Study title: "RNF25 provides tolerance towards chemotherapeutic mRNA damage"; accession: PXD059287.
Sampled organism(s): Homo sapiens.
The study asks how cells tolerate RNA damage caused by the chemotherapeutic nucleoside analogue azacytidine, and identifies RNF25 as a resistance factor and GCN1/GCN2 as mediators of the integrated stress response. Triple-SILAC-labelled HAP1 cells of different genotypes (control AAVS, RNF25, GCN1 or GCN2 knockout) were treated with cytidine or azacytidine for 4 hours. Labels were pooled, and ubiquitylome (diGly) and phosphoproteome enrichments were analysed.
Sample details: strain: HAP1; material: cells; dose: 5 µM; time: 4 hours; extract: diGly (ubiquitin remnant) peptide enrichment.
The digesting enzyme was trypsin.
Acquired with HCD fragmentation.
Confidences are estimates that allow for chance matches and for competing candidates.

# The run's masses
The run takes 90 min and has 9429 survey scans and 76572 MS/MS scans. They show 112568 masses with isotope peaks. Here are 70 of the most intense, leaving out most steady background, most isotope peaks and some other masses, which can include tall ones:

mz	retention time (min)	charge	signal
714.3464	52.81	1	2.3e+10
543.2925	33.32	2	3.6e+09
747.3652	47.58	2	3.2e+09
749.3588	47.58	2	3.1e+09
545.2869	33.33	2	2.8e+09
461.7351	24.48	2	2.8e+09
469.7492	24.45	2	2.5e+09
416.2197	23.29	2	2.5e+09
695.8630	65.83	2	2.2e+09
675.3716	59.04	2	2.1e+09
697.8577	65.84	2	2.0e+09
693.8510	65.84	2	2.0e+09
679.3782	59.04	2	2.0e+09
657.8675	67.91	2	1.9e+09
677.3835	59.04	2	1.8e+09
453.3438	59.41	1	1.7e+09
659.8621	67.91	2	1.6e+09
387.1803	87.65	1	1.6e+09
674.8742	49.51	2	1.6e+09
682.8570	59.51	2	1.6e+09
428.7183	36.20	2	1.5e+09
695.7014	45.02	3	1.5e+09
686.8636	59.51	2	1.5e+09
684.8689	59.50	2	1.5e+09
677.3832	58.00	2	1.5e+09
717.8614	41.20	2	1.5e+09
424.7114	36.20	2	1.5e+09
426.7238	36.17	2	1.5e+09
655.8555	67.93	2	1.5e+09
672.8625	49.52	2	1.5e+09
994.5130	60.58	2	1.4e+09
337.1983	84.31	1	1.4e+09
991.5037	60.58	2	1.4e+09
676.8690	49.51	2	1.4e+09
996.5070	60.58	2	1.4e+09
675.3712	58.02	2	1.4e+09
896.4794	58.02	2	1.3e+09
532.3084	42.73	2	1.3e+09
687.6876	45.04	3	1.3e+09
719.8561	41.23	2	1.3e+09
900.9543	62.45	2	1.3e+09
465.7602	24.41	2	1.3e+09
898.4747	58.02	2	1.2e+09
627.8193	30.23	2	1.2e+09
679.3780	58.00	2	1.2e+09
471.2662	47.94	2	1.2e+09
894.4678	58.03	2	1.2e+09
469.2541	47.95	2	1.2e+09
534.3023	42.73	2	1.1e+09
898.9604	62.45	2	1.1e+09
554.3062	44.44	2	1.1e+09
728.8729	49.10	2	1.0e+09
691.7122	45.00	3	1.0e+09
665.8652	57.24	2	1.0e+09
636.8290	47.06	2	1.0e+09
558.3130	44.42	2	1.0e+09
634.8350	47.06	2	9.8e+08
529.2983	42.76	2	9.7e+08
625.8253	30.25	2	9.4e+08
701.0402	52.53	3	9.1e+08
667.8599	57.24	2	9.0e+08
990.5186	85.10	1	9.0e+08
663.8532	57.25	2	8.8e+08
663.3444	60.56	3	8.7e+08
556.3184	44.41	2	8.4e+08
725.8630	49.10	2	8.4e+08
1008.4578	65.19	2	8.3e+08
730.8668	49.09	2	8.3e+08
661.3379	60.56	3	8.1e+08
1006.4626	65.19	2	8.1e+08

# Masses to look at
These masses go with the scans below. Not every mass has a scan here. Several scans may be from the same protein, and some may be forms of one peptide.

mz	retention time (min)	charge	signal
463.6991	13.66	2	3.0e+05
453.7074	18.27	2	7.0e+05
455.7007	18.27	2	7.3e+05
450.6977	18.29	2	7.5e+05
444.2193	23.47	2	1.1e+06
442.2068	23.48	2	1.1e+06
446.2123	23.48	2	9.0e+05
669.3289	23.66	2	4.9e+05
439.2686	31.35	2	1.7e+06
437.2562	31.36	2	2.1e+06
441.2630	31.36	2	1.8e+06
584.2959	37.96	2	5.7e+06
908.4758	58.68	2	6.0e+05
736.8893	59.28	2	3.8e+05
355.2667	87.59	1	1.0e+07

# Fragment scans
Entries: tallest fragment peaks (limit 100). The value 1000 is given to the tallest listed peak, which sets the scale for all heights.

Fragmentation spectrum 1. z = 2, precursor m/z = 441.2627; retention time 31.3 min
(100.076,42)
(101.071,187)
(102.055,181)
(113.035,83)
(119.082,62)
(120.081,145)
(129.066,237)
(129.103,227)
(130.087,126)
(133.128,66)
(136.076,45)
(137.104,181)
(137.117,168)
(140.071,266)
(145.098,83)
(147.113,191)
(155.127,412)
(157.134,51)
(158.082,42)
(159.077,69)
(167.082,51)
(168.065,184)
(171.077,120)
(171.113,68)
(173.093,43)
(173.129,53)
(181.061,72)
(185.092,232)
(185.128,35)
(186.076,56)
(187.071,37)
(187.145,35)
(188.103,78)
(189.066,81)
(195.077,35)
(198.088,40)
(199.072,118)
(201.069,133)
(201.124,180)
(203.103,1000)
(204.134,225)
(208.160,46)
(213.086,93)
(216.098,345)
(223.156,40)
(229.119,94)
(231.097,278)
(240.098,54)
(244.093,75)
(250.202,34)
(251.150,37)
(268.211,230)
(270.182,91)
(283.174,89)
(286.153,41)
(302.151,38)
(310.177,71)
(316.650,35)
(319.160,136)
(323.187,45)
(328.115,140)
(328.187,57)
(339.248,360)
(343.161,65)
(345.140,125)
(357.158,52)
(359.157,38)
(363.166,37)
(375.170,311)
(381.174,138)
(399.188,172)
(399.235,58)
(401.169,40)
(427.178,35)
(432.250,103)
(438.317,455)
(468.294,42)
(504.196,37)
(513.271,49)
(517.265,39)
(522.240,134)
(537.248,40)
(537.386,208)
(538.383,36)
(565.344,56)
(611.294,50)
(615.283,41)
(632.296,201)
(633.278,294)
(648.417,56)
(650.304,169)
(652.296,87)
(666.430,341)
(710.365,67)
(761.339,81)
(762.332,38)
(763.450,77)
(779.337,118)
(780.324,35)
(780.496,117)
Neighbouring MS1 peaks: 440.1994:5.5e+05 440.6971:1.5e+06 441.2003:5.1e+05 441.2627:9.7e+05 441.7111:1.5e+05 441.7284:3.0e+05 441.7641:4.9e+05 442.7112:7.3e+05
Fragment assignments:
155.127: y1 +K[Label:13C(6)15N(2)]
268.211: y2 +I
339.248: y3 +A
438.317: y4 +V
537.386: y5 +V
666.430: y6 +E
216.098: b2 +TN
345.140: b3 +E
137.117: y1-H2O
250.202: y2-H2O
648.417: y6-H2O
763.450: y7-NH3
198.088: b2-H2O
199.072: b2-NH3
328.115: b3-NH3
427.178: b4-NH3
188.103: a2
270.182: int(VVA)
310.177: int(EVV-H2O)
328.187: int(EVV)
343.161: int(NEV)
102.055: imm(E)
Best hit: TNEVVAIK[Label:13C(6)15N(2)], probability 0.99
From: Serine/threonine-protein kinase TAO1 (TAOK1, Q7L7X3)

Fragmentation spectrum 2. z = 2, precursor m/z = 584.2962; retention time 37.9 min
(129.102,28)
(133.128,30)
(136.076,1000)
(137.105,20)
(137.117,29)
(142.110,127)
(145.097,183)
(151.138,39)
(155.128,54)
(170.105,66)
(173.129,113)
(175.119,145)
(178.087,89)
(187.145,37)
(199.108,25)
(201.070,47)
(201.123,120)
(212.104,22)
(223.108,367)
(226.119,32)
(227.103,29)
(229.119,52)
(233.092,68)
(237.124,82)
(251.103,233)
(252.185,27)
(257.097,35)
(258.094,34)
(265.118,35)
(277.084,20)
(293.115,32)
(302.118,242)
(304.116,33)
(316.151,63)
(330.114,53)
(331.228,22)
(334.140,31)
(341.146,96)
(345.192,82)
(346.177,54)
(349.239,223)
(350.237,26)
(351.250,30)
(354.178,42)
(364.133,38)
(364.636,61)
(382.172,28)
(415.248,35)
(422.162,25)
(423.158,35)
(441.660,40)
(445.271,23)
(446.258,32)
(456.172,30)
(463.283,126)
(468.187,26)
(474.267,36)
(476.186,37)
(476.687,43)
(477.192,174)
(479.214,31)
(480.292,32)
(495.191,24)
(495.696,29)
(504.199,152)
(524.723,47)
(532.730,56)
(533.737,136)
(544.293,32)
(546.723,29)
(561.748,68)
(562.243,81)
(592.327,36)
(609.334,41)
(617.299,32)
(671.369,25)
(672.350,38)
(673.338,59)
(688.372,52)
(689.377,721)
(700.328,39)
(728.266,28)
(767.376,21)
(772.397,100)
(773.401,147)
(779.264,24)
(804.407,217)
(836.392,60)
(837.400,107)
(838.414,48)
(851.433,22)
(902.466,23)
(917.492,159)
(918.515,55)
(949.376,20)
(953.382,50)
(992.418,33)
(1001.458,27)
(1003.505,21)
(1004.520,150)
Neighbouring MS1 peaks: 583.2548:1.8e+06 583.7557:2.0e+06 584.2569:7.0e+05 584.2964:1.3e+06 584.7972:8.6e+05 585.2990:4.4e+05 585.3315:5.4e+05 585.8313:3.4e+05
Fragment assignments:
151.138: y1 +K[Label:2H(4)]
252.185: y2 +T
349.239: y3 +P
463.283: y4 +N
592.327: y5 +E
689.377: y6 +P
345.192: y6²⁺
804.407: y7 +D
917.492: y8 +L
1004.520: y9 +S
251.103: b2 +YS
479.214: b4 +LD
133.128: y1-H2O
331.228: y3-H2O
445.271: y4-H2O
446.258: y4-NH3
671.369: y6-H2O
672.350: y6-NH3
233.092: b2-H2O
346.177: b3-H2O
223.108: a2
173.129: int(SL-CO)
199.108: int(PT)
201.123: int(SL)
212.104: int(NP)
227.103: int(PE)
229.119: int(LD)
316.151: int(SLD)
341.146: int(PEN)
456.172: int(DPEN)
136.076: imm(Y)
Best hit: YSLDPENPTK[Label:2H(4)], probability 0.99
From: Large ribosomal subunit protein uL22 (RPL17, P18621)

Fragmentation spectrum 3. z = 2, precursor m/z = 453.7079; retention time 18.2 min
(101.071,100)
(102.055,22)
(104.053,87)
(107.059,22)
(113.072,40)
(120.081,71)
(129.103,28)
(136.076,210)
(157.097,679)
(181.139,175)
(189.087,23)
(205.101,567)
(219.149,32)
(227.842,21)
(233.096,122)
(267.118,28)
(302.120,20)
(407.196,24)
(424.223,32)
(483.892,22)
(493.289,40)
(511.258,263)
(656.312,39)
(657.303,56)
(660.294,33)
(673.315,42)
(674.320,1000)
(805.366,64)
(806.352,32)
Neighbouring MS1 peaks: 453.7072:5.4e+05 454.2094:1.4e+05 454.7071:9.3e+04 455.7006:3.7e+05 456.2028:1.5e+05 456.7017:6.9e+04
Fragment assignments:
181.139: y1 +R[Label:13C(6)]
424.223: y3 +QD
511.258: y4 +S
674.320: y5 +Y
805.366: y6 +M
233.096: b2 +TM
407.196: y3-NH3
656.312: y5-H2O
205.101: a2
101.071: imm(Q)
104.053: imm(M)
136.076: imm(Y)
Best hit: TMYSQDR[Label:13C(6)], probability 0.99
From: Small ribosomal subunit protein mS22 (MRPS22, P82650)

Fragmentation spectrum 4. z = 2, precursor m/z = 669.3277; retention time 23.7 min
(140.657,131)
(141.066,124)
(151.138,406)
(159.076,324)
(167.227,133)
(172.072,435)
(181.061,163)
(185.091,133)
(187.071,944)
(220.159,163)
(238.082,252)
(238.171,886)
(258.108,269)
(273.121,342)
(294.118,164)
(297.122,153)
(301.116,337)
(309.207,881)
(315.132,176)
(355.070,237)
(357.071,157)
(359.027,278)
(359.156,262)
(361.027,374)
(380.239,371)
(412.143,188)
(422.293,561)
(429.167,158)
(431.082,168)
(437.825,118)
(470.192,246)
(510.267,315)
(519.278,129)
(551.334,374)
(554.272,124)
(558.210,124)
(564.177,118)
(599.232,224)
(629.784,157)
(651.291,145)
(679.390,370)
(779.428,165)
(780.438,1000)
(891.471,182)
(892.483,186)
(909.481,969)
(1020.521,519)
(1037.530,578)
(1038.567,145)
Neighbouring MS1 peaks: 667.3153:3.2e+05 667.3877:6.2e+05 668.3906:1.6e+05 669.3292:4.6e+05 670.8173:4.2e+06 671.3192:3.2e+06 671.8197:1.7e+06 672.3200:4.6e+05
Fragment assignments:
151.138: y1 +K[Label:2H(4)]
238.171: y2 +S
309.207: y3 +A
422.293: y4 +L
551.334: y5 +E
679.390: y6 +Q
780.438: y7 +T
909.481: y8 +E
1037.530: y9 +Q
519.278: y9²⁺
172.072: b3 +GGG
301.116: b4 +E
429.167: b5 +Q
558.210: b6 +E
220.159: y2-H2O
891.471: y8-H2O
1020.521: y9-NH3
510.267: y9-H2O²⁺
412.143: b5-NH3
273.121: a4
141.066: int(AS-H2O)
159.076: int(AS)
187.071: int(GE)
258.108: int(EQ)
315.132: int(GEQ)
359.156: int(QET)
Best hit: GGGEQETQELASK[Label:2H(4)], probability 0.99
From: Transcriptional regulator protein Pur-beta (PURB, Q96QR8)

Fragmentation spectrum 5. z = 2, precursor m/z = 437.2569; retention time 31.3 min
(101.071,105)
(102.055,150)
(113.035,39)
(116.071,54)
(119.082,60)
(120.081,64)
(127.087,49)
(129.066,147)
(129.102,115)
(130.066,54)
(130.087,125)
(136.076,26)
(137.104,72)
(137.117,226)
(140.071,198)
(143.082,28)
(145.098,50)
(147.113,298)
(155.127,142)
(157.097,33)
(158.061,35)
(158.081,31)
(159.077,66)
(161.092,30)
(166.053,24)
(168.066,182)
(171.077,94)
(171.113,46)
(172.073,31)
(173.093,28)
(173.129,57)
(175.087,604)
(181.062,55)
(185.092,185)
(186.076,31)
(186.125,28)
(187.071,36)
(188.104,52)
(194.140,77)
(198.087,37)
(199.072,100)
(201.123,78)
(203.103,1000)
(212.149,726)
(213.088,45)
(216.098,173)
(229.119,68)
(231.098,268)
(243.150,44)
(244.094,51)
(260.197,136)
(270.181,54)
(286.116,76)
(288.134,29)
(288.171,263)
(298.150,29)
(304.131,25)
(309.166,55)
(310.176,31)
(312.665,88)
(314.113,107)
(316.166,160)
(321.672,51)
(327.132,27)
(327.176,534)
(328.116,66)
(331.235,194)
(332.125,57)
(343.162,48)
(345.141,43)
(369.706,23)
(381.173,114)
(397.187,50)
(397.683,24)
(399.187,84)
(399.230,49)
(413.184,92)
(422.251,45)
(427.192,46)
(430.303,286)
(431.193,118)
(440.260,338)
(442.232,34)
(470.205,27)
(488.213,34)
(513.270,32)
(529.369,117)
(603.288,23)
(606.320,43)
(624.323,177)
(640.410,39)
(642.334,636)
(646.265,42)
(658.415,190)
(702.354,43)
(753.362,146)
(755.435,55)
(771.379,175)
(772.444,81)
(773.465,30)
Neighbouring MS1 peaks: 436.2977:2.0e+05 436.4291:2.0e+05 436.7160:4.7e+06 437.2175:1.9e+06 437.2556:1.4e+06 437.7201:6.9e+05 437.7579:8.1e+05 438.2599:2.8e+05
Relative to scan 1, this peptide measures about 8.01 Da lighter. The peaks in common include scan 1's b2 and b3. Shifted by that mass: scan 1's y1 to 147.113, y2 to 260.197, y3 to 331.235, y4 to 430.303, y5 to 529.369.
Fragment assignments:
147.113: y1 +K
260.197: y2 +I
331.235: y3 +A
430.303: y4 +V
529.369: y5 +V
658.415: y6 +E
216.098: b2 +TN
345.141: b3 +E
129.102: y1-H2O
130.087: y1-NH3
640.410: y6-H2O
755.435: y7-NH3
198.087: b2-H2O
199.072: b2-NH3
327.132: b3-H2O
328.116: b3-NH3
188.104: a2
102.055: imm(E)
Best hit: TNEVVAIK, probability 0.99
From: Serine/threonine-protein kinase TAO1 (TAOK1, Q7L7X3)

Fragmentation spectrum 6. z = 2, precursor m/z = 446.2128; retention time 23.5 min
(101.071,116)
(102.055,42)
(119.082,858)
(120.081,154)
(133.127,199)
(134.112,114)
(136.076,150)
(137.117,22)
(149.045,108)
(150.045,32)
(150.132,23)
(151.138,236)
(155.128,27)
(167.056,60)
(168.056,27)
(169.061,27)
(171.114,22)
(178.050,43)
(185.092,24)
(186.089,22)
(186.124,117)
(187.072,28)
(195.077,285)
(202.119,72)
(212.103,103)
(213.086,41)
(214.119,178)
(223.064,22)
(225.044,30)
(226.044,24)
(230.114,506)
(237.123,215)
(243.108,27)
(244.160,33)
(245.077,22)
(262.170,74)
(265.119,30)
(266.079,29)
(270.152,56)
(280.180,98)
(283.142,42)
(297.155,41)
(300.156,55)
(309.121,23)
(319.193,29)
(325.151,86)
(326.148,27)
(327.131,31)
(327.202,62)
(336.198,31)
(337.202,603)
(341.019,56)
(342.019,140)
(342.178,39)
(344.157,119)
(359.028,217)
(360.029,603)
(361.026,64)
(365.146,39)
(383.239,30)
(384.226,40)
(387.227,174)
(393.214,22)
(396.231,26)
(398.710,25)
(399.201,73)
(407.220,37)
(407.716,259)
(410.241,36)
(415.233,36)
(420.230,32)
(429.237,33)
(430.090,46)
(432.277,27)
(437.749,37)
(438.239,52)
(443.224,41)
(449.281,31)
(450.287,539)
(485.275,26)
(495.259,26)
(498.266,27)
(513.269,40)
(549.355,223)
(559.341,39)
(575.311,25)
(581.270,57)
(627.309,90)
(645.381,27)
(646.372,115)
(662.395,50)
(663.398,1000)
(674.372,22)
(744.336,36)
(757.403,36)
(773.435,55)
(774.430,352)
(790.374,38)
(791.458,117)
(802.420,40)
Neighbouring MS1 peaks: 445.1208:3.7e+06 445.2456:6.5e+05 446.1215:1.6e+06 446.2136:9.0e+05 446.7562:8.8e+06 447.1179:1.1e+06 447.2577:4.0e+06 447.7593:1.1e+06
Fragment assignments:
155.128: y1 +K[Label:13C(6)15N(2)]
270.152: y2 +D
383.239: y3 +I
498.266: y4 +D
627.309: y5 +E
790.374: y6 +Y
265.119: b2 +TY
137.117: y1-H2O
237.123: a2
102.055: imm(E)
136.076: imm(Y)
Best hit: TYEDIDK[Label:13C(6)15N(2)], probability 0.80
From: Small ribosomal subunit protein mS22 (MRPS22, P82650), if the peptide is right

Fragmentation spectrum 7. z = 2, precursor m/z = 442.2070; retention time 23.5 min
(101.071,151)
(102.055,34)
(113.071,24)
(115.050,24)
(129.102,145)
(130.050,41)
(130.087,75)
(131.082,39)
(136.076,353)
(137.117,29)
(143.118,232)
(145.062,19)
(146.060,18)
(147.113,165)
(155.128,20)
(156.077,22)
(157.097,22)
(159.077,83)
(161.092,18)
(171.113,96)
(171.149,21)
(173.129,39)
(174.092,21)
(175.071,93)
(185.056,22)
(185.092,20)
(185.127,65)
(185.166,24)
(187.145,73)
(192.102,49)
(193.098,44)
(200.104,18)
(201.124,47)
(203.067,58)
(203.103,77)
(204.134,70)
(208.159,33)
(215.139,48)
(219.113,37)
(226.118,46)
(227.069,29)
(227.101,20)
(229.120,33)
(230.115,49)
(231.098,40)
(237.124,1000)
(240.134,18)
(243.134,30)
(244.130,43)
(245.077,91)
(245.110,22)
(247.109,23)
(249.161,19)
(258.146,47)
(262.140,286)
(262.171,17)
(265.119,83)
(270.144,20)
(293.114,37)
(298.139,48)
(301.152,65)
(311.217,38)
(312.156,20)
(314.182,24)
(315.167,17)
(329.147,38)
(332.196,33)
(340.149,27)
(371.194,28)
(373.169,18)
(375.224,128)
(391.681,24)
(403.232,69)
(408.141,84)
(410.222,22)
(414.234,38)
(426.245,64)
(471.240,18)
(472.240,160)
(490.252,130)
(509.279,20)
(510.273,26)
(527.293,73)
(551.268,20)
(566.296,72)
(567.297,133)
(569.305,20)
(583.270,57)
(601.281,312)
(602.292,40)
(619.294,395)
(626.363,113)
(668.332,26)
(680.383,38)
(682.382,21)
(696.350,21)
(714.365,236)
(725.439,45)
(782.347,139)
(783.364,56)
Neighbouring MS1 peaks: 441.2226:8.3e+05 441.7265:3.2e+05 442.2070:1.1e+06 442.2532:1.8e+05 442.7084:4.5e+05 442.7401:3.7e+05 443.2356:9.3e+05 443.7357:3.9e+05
Fragment assignments:
147.113: y1 +K
262.140: y2 +D
375.224: y3 +I
490.252: y4 +D
619.294: y5 +E
391.681: y6²⁺ +Y
265.119: b2 +TY
129.102: y1-H2O
130.087: y1-NH3
244.130: y2-H2O
472.240: y4-H2O
601.281: y5-H2O
247.109: b2-H2O
237.124: a2
201.124: int(DI-CO)
227.069: int(ED-H2O)
229.120: int(DI)
245.077: int(ED)
293.114: int(YE)
408.141: int(YED)
102.055: imm(E)
136.076: imm(Y)
Best hit: TYEDIDK, probability 0.99
From: Small ribosomal subunit protein mS22 (MRPS22, P82650)

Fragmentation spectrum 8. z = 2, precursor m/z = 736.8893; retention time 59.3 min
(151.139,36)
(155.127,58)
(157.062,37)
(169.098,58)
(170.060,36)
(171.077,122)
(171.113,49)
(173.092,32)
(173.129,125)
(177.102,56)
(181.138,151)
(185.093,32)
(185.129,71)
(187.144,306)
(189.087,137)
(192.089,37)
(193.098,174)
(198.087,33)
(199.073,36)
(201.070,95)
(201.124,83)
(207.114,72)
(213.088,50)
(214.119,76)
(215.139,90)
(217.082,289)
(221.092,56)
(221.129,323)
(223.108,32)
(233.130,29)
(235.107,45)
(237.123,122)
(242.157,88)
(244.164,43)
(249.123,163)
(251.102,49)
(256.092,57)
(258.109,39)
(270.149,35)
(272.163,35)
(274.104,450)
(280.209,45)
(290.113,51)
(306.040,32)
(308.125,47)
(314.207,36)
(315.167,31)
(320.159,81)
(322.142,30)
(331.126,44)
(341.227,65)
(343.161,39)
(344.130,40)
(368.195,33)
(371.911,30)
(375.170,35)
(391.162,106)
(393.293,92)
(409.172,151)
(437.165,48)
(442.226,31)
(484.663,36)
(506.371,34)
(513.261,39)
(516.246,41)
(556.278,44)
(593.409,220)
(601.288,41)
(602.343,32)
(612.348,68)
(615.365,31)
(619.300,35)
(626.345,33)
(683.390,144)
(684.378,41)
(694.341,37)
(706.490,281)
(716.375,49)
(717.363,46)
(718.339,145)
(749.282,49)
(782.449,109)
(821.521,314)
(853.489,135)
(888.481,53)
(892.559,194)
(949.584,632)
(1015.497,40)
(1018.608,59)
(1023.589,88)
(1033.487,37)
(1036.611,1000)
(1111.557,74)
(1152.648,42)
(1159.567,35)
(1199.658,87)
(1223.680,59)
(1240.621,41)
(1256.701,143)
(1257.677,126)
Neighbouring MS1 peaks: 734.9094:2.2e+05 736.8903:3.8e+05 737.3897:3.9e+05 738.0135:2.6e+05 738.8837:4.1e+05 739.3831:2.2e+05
Fragment assignments:
181.138: y1 +R[Label:13C(6)]
280.209: y2 +V
393.293: y3 +I
506.371: y4 +I
593.409: y5 +S
706.490: y6 +I
821.521: y7 +D
892.559: y8 +A
949.584: y9 +G
1036.611: y10 +S
1199.658: y11 +Y
1256.701: y12 +G
217.082: b2 +TD
274.104: b3 +G
437.165: b4 +Y
1018.608: y10-H2O
199.073: b2-H2O
256.092: b3-H2O
749.282: b8-H2O
189.087: a2
409.172: a4
173.129: int(IS-CO)
193.098: int(GY-CO)
201.124: int(IS)
221.092: int(GY)
223.108: int(YS-CO)
251.102: int(YS)
290.113: int(GYS-H2O)
308.125: int(GYS)
314.207: int(ISI)
331.126: int(SGAD)
Best hit: TDGYSGADISIIVR[Label:13C(6)], probability 0.99
From: Vacuolar protein sorting-associated protein 4B (VPS4B, O75351)

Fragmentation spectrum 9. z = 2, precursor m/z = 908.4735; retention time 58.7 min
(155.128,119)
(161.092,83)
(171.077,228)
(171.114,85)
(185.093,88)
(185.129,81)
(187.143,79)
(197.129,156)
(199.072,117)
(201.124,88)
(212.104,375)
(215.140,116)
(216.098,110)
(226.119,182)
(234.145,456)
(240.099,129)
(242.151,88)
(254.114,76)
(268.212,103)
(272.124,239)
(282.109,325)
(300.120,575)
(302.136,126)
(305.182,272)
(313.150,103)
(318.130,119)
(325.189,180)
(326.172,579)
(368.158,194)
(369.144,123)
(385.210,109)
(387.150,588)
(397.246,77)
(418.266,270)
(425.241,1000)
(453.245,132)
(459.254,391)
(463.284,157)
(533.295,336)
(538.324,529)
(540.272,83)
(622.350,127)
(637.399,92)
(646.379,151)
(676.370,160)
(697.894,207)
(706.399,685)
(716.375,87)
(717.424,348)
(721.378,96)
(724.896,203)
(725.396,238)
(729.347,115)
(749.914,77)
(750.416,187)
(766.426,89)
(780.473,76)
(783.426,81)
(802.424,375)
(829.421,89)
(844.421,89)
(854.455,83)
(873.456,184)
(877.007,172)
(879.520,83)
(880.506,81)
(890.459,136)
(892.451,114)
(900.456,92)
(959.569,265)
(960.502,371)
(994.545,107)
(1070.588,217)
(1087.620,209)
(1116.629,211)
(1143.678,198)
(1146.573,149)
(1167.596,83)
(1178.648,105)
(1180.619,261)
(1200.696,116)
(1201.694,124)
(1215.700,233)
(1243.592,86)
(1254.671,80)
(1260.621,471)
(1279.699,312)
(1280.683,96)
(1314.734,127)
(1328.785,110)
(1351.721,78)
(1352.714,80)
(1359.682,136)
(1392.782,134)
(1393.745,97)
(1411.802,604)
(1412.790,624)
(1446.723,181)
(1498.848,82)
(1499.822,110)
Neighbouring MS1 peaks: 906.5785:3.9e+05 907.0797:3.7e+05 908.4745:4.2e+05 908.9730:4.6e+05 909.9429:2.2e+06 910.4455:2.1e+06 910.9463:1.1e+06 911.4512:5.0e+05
Fragment assignments:
234.145: y2 +SK
305.182: y3 +A
418.266: y4 +L
533.295: y5 +D
646.379: y6 +I
717.424: y7 +A
959.569: y8 +K[GG]
1087.620: y9 +Q
1200.696: y10 +L
1314.734: y11 +N
1411.802: y12 +P
706.399: y12²⁺
1498.848: y13 +S
749.914: y13²⁺
318.130: b3 +[Acetyl]-SST
729.347: b7
1070.588: y9-NH3
697.894: y12-NH3²⁺
199.072: b2-H2O
300.120: b3-H2O
387.150: b4-H2O
325.189: int(PNL)
453.245: int(PNLQ)
766.426: int(PNLQK[GG]A)
1201.694: y10 13C
Best hit: [Acetyl]-SSTSPNLQK[GG]AIDLASK, probability 0.99
From: Vacuolar protein sorting-associated protein 4B (VPS4B, O75351)

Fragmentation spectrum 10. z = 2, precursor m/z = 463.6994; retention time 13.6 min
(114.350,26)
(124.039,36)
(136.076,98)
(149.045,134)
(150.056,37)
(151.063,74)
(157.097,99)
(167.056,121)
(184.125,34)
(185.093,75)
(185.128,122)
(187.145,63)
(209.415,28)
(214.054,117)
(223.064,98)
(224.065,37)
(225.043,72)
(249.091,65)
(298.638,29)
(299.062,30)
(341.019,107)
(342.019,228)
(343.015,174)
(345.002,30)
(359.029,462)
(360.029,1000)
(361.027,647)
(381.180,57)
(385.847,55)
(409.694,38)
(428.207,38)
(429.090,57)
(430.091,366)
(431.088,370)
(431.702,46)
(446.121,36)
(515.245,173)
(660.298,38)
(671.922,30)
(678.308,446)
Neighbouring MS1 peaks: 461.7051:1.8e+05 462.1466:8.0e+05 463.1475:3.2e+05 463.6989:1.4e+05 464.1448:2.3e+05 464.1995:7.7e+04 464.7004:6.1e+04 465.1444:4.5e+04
Fragment assignments:
185.128: y1 +R[Label:13C(6)15N(4)]
428.207: y3 +QD
515.245: y4 +S
678.308: y5 +Y
249.091: b2 +TM[Oxidation]
660.298: y5-H2O
185.093: b2-CH4SO
431.702: precursor-CH4SO²⁺
136.076: imm(Y)
Best hit: TM[Oxidation]YSQDR[Label:13C(6)15N(4)], probability 0.99
From: Small ribosomal subunit protein mS22 (MRPS22, P82650)

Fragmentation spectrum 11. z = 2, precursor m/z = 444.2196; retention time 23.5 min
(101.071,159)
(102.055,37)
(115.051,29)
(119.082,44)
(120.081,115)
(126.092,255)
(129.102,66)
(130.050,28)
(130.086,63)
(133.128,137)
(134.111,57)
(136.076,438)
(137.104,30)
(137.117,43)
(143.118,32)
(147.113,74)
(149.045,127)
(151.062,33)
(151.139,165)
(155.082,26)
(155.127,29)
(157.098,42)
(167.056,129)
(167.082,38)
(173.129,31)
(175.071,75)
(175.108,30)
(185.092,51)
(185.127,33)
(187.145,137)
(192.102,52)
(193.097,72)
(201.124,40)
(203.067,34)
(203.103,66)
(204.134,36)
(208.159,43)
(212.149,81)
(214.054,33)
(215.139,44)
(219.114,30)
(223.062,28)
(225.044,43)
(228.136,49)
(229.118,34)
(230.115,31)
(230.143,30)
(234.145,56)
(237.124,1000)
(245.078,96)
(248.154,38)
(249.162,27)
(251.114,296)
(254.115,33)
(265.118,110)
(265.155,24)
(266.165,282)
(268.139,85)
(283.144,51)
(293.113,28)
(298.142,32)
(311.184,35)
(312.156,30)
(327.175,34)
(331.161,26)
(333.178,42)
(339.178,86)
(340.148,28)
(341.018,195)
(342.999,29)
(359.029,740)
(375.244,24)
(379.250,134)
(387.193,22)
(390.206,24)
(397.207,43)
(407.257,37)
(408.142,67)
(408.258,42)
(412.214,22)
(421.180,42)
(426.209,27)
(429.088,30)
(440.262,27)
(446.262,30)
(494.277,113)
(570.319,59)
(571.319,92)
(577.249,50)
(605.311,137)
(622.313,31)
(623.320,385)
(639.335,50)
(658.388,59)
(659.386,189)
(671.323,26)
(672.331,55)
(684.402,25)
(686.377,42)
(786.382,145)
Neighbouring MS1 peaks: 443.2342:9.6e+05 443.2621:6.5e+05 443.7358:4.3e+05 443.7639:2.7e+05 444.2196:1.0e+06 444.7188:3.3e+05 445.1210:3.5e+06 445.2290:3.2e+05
Relative to scan 7, the neutral mass is about 4.03 Da heavier. Shared peaks include scan 7's b2. Moved by the same mass: scan 7's y1 to 151.139, y2 to 266.165, y3 to 379.250, y4 to 494.277, y5 to 623.320.
Fragment assignments:
151.139: y1 +K[Label:2H(4)]
266.165: y2 +D
379.250: y3 +I
494.277: y4 +D
623.320: y5 +E
786.382: y6 +Y
265.118: b2 +TY
133.128: y1-H2O
134.111: y1-NH3
248.154: y2-H2O
605.311: y5-H2O
237.124: a2
408.142: int(YED)
102.055: imm(E)
136.076: imm(Y)
Best hit: TYEDIDK[Label:2H(4)], probability 0.99
From: Small ribosomal subunit protein mS22 (MRPS22, P82650)

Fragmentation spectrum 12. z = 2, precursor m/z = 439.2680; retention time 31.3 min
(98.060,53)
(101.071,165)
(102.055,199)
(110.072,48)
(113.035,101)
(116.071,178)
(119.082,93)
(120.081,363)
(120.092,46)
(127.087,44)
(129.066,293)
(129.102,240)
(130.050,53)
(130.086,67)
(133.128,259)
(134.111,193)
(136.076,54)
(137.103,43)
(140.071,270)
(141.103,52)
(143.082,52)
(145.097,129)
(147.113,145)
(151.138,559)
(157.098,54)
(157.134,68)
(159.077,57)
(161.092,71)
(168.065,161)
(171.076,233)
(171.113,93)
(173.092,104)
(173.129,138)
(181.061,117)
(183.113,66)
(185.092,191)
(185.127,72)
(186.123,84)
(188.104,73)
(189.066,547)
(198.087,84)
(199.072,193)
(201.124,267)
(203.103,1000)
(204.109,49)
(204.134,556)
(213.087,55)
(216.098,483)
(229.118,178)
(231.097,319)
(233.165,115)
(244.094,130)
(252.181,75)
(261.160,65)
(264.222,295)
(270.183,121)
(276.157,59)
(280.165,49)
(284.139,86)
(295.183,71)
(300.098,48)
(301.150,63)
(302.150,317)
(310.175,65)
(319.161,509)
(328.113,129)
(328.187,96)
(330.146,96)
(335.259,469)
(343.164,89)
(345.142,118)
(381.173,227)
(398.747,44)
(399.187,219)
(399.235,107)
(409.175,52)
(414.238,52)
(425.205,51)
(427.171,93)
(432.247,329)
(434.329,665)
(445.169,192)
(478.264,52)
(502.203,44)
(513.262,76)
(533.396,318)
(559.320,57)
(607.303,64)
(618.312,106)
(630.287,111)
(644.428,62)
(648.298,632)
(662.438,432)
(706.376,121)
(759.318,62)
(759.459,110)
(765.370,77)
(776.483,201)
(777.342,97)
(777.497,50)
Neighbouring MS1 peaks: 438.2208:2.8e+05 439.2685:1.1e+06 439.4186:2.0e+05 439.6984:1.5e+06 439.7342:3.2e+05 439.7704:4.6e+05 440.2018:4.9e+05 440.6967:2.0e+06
Compared with scan 5, this peptide measures about 4.02 Da heavier. The peaks in common include scan 5's b2 and b3. Moved by the same mass: scan 5's y1 to 151.138, y2 to 264.222, y3 to 335.259, y4 to 434.329, y5 to 533.396.
Fragment assignments:
151.138: y1 +K[Label:2H(4)]
264.222: y2 +I
335.259: y3 +A
434.329: y4 +V
533.396: y5 +V
662.438: y6 +E
776.483: y7 +N
216.098: b2 +TN
345.142: b3 +E
133.128: y1-H2O
134.111: y1-NH3
644.428: y6-H2O
759.459: y7-NH3
198.087: b2-H2O
199.072: b2-NH3
328.113: b3-NH3
188.104: a2
270.183: int(VVA)
310.175: int(EVV-H2O)
328.187: int(EVV)
343.164: int(NEV)
102.055: imm(E)
Best hit: TNEVVAIK[Label:2H(4)], probability 0.99
From: Serine/threonine-protein kinase TAO1 (TAOK1, Q7L7X3)

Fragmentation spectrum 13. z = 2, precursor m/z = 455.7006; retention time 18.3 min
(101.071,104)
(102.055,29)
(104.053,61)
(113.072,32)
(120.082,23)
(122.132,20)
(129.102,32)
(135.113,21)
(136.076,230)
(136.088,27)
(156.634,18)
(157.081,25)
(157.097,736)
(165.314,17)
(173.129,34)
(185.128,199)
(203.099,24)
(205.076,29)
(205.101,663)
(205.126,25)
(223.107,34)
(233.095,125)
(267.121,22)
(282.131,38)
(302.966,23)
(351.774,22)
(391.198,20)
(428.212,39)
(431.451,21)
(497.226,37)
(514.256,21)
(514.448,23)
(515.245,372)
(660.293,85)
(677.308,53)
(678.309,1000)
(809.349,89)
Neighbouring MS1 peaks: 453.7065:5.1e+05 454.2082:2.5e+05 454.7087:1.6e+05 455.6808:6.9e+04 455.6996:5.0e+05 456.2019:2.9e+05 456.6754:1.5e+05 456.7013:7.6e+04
Compared with scan 10, the neutral mass is about 16.00 Da lighter. Shared peaks include scan 10's y1, y3, y4 and y5. Moved by the same mass: that scan's b2 to 233.095.
Fragment assignments:
185.128: y1 +R[Label:13C(6)15N(4)]
428.212: y3 +QD
515.245: y4 +S
678.309: y5 +Y
809.349: y6 +M
233.095: b2 +TM
660.293: y5-H2O
205.101: a2
101.071: imm(Q)
104.053: imm(M)
136.076: imm(Y)
Best hit: TMYSQDR[Label:13C(6)15N(4)], probability 0.99
From: Small ribosomal subunit protein mS22 (MRPS22, P82650)

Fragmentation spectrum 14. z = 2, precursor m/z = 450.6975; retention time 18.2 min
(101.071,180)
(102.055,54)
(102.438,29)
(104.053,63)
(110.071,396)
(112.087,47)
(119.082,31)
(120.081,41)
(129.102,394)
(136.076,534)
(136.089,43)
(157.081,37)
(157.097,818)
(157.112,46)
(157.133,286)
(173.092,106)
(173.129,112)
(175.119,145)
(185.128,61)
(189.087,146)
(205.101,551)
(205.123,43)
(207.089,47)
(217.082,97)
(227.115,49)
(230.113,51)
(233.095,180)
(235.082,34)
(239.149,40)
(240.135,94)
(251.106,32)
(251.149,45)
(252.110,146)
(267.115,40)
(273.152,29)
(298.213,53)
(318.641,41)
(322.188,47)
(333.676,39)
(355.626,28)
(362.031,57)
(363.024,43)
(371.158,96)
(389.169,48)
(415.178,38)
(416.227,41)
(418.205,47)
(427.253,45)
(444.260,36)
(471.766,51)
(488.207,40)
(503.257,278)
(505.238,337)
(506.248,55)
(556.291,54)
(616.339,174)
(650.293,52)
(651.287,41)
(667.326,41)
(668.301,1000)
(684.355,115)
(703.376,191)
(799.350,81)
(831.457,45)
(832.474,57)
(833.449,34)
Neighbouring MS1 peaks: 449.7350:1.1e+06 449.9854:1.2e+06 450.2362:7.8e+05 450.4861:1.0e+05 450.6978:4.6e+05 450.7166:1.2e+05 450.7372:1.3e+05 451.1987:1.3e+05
Compared with scan 3, the neutral mass is about 6.02 Da lighter. The peaks in common include scan 3's b2. Moved by the same mass: that scan's y1 to 175.119, y3 to 418.205, y4 to 505.238, y5 to 668.301, y6 to 799.350.
Fragment assignments:
175.119: y1 +R
418.205: y3 +QD
505.238: y4 +S
668.301: y5 +Y
799.350: y6 +M
233.095: b2 +TM
488.207: y4-NH3
650.293: y5-H2O
205.101: a2
101.071: imm(Q)
104.053: imm(M)
112.087: imm(R-NH3)
136.076: imm(Y)
Best hit: TMYSQDR, probability 0.99
From: Small ribosomal subunit protein mS22 (MRPS22, P82650)

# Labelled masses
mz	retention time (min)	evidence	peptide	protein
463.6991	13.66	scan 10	TM[Oxidation]YSQDR[Label:13C(6)15N(4)]	MRPS22
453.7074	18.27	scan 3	TMYSQDR[Label:13C(6)]	MRPS22
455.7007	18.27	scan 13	TMYSQDR[Label:13C(6)15N(4)]	MRPS22
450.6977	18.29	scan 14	TMYSQDR	MRPS22
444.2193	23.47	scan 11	TYEDIDK[Label:2H(4)]	MRPS22
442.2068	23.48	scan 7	TYEDIDK	MRPS22
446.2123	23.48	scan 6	TYEDIDK[Label:13C(6)15N(2)] (uncertain)	MRPS22, if the peptide is right
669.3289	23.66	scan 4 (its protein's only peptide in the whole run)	GGGEQETQELASK[Label:2H(4)]	PURB (rests on one peptide)
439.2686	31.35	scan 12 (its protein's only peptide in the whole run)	TNEVVAIK[Label:2H(4)]	TAOK1 (rests on one peptide)
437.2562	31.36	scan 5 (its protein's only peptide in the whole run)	TNEVVAIK	TAOK1 (rests on one peptide)
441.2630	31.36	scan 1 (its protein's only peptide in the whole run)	TNEVVAIK[Label:13C(6)15N(2)]	TAOK1 (rests on one peptide)
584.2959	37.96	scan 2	YSLDPENPTK[Label:2H(4)]	RPL17
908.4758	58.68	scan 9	[Acetyl]-SSTSPNLQK[GG]AIDLASK	VPS4B
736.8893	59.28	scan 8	TDGYSGADISIIVR[Label:13C(6)]	VPS4B
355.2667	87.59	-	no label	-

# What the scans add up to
- Scans 3, 7, 10, 11, 13 and 14: 2 peptides of Small ribosomal subunit protein mS22 (MRPS22, P82650). These scans cover residues 217-223 and 249-255 of its 360 residues. Scan 6 may belong here too.
- Scans 8 and 9: 2 peptides of Vacuolar protein sorting-associated protein 4B (VPS4B, O75351). These scans cover residues 2-17 and 333-346 of its 444 residues.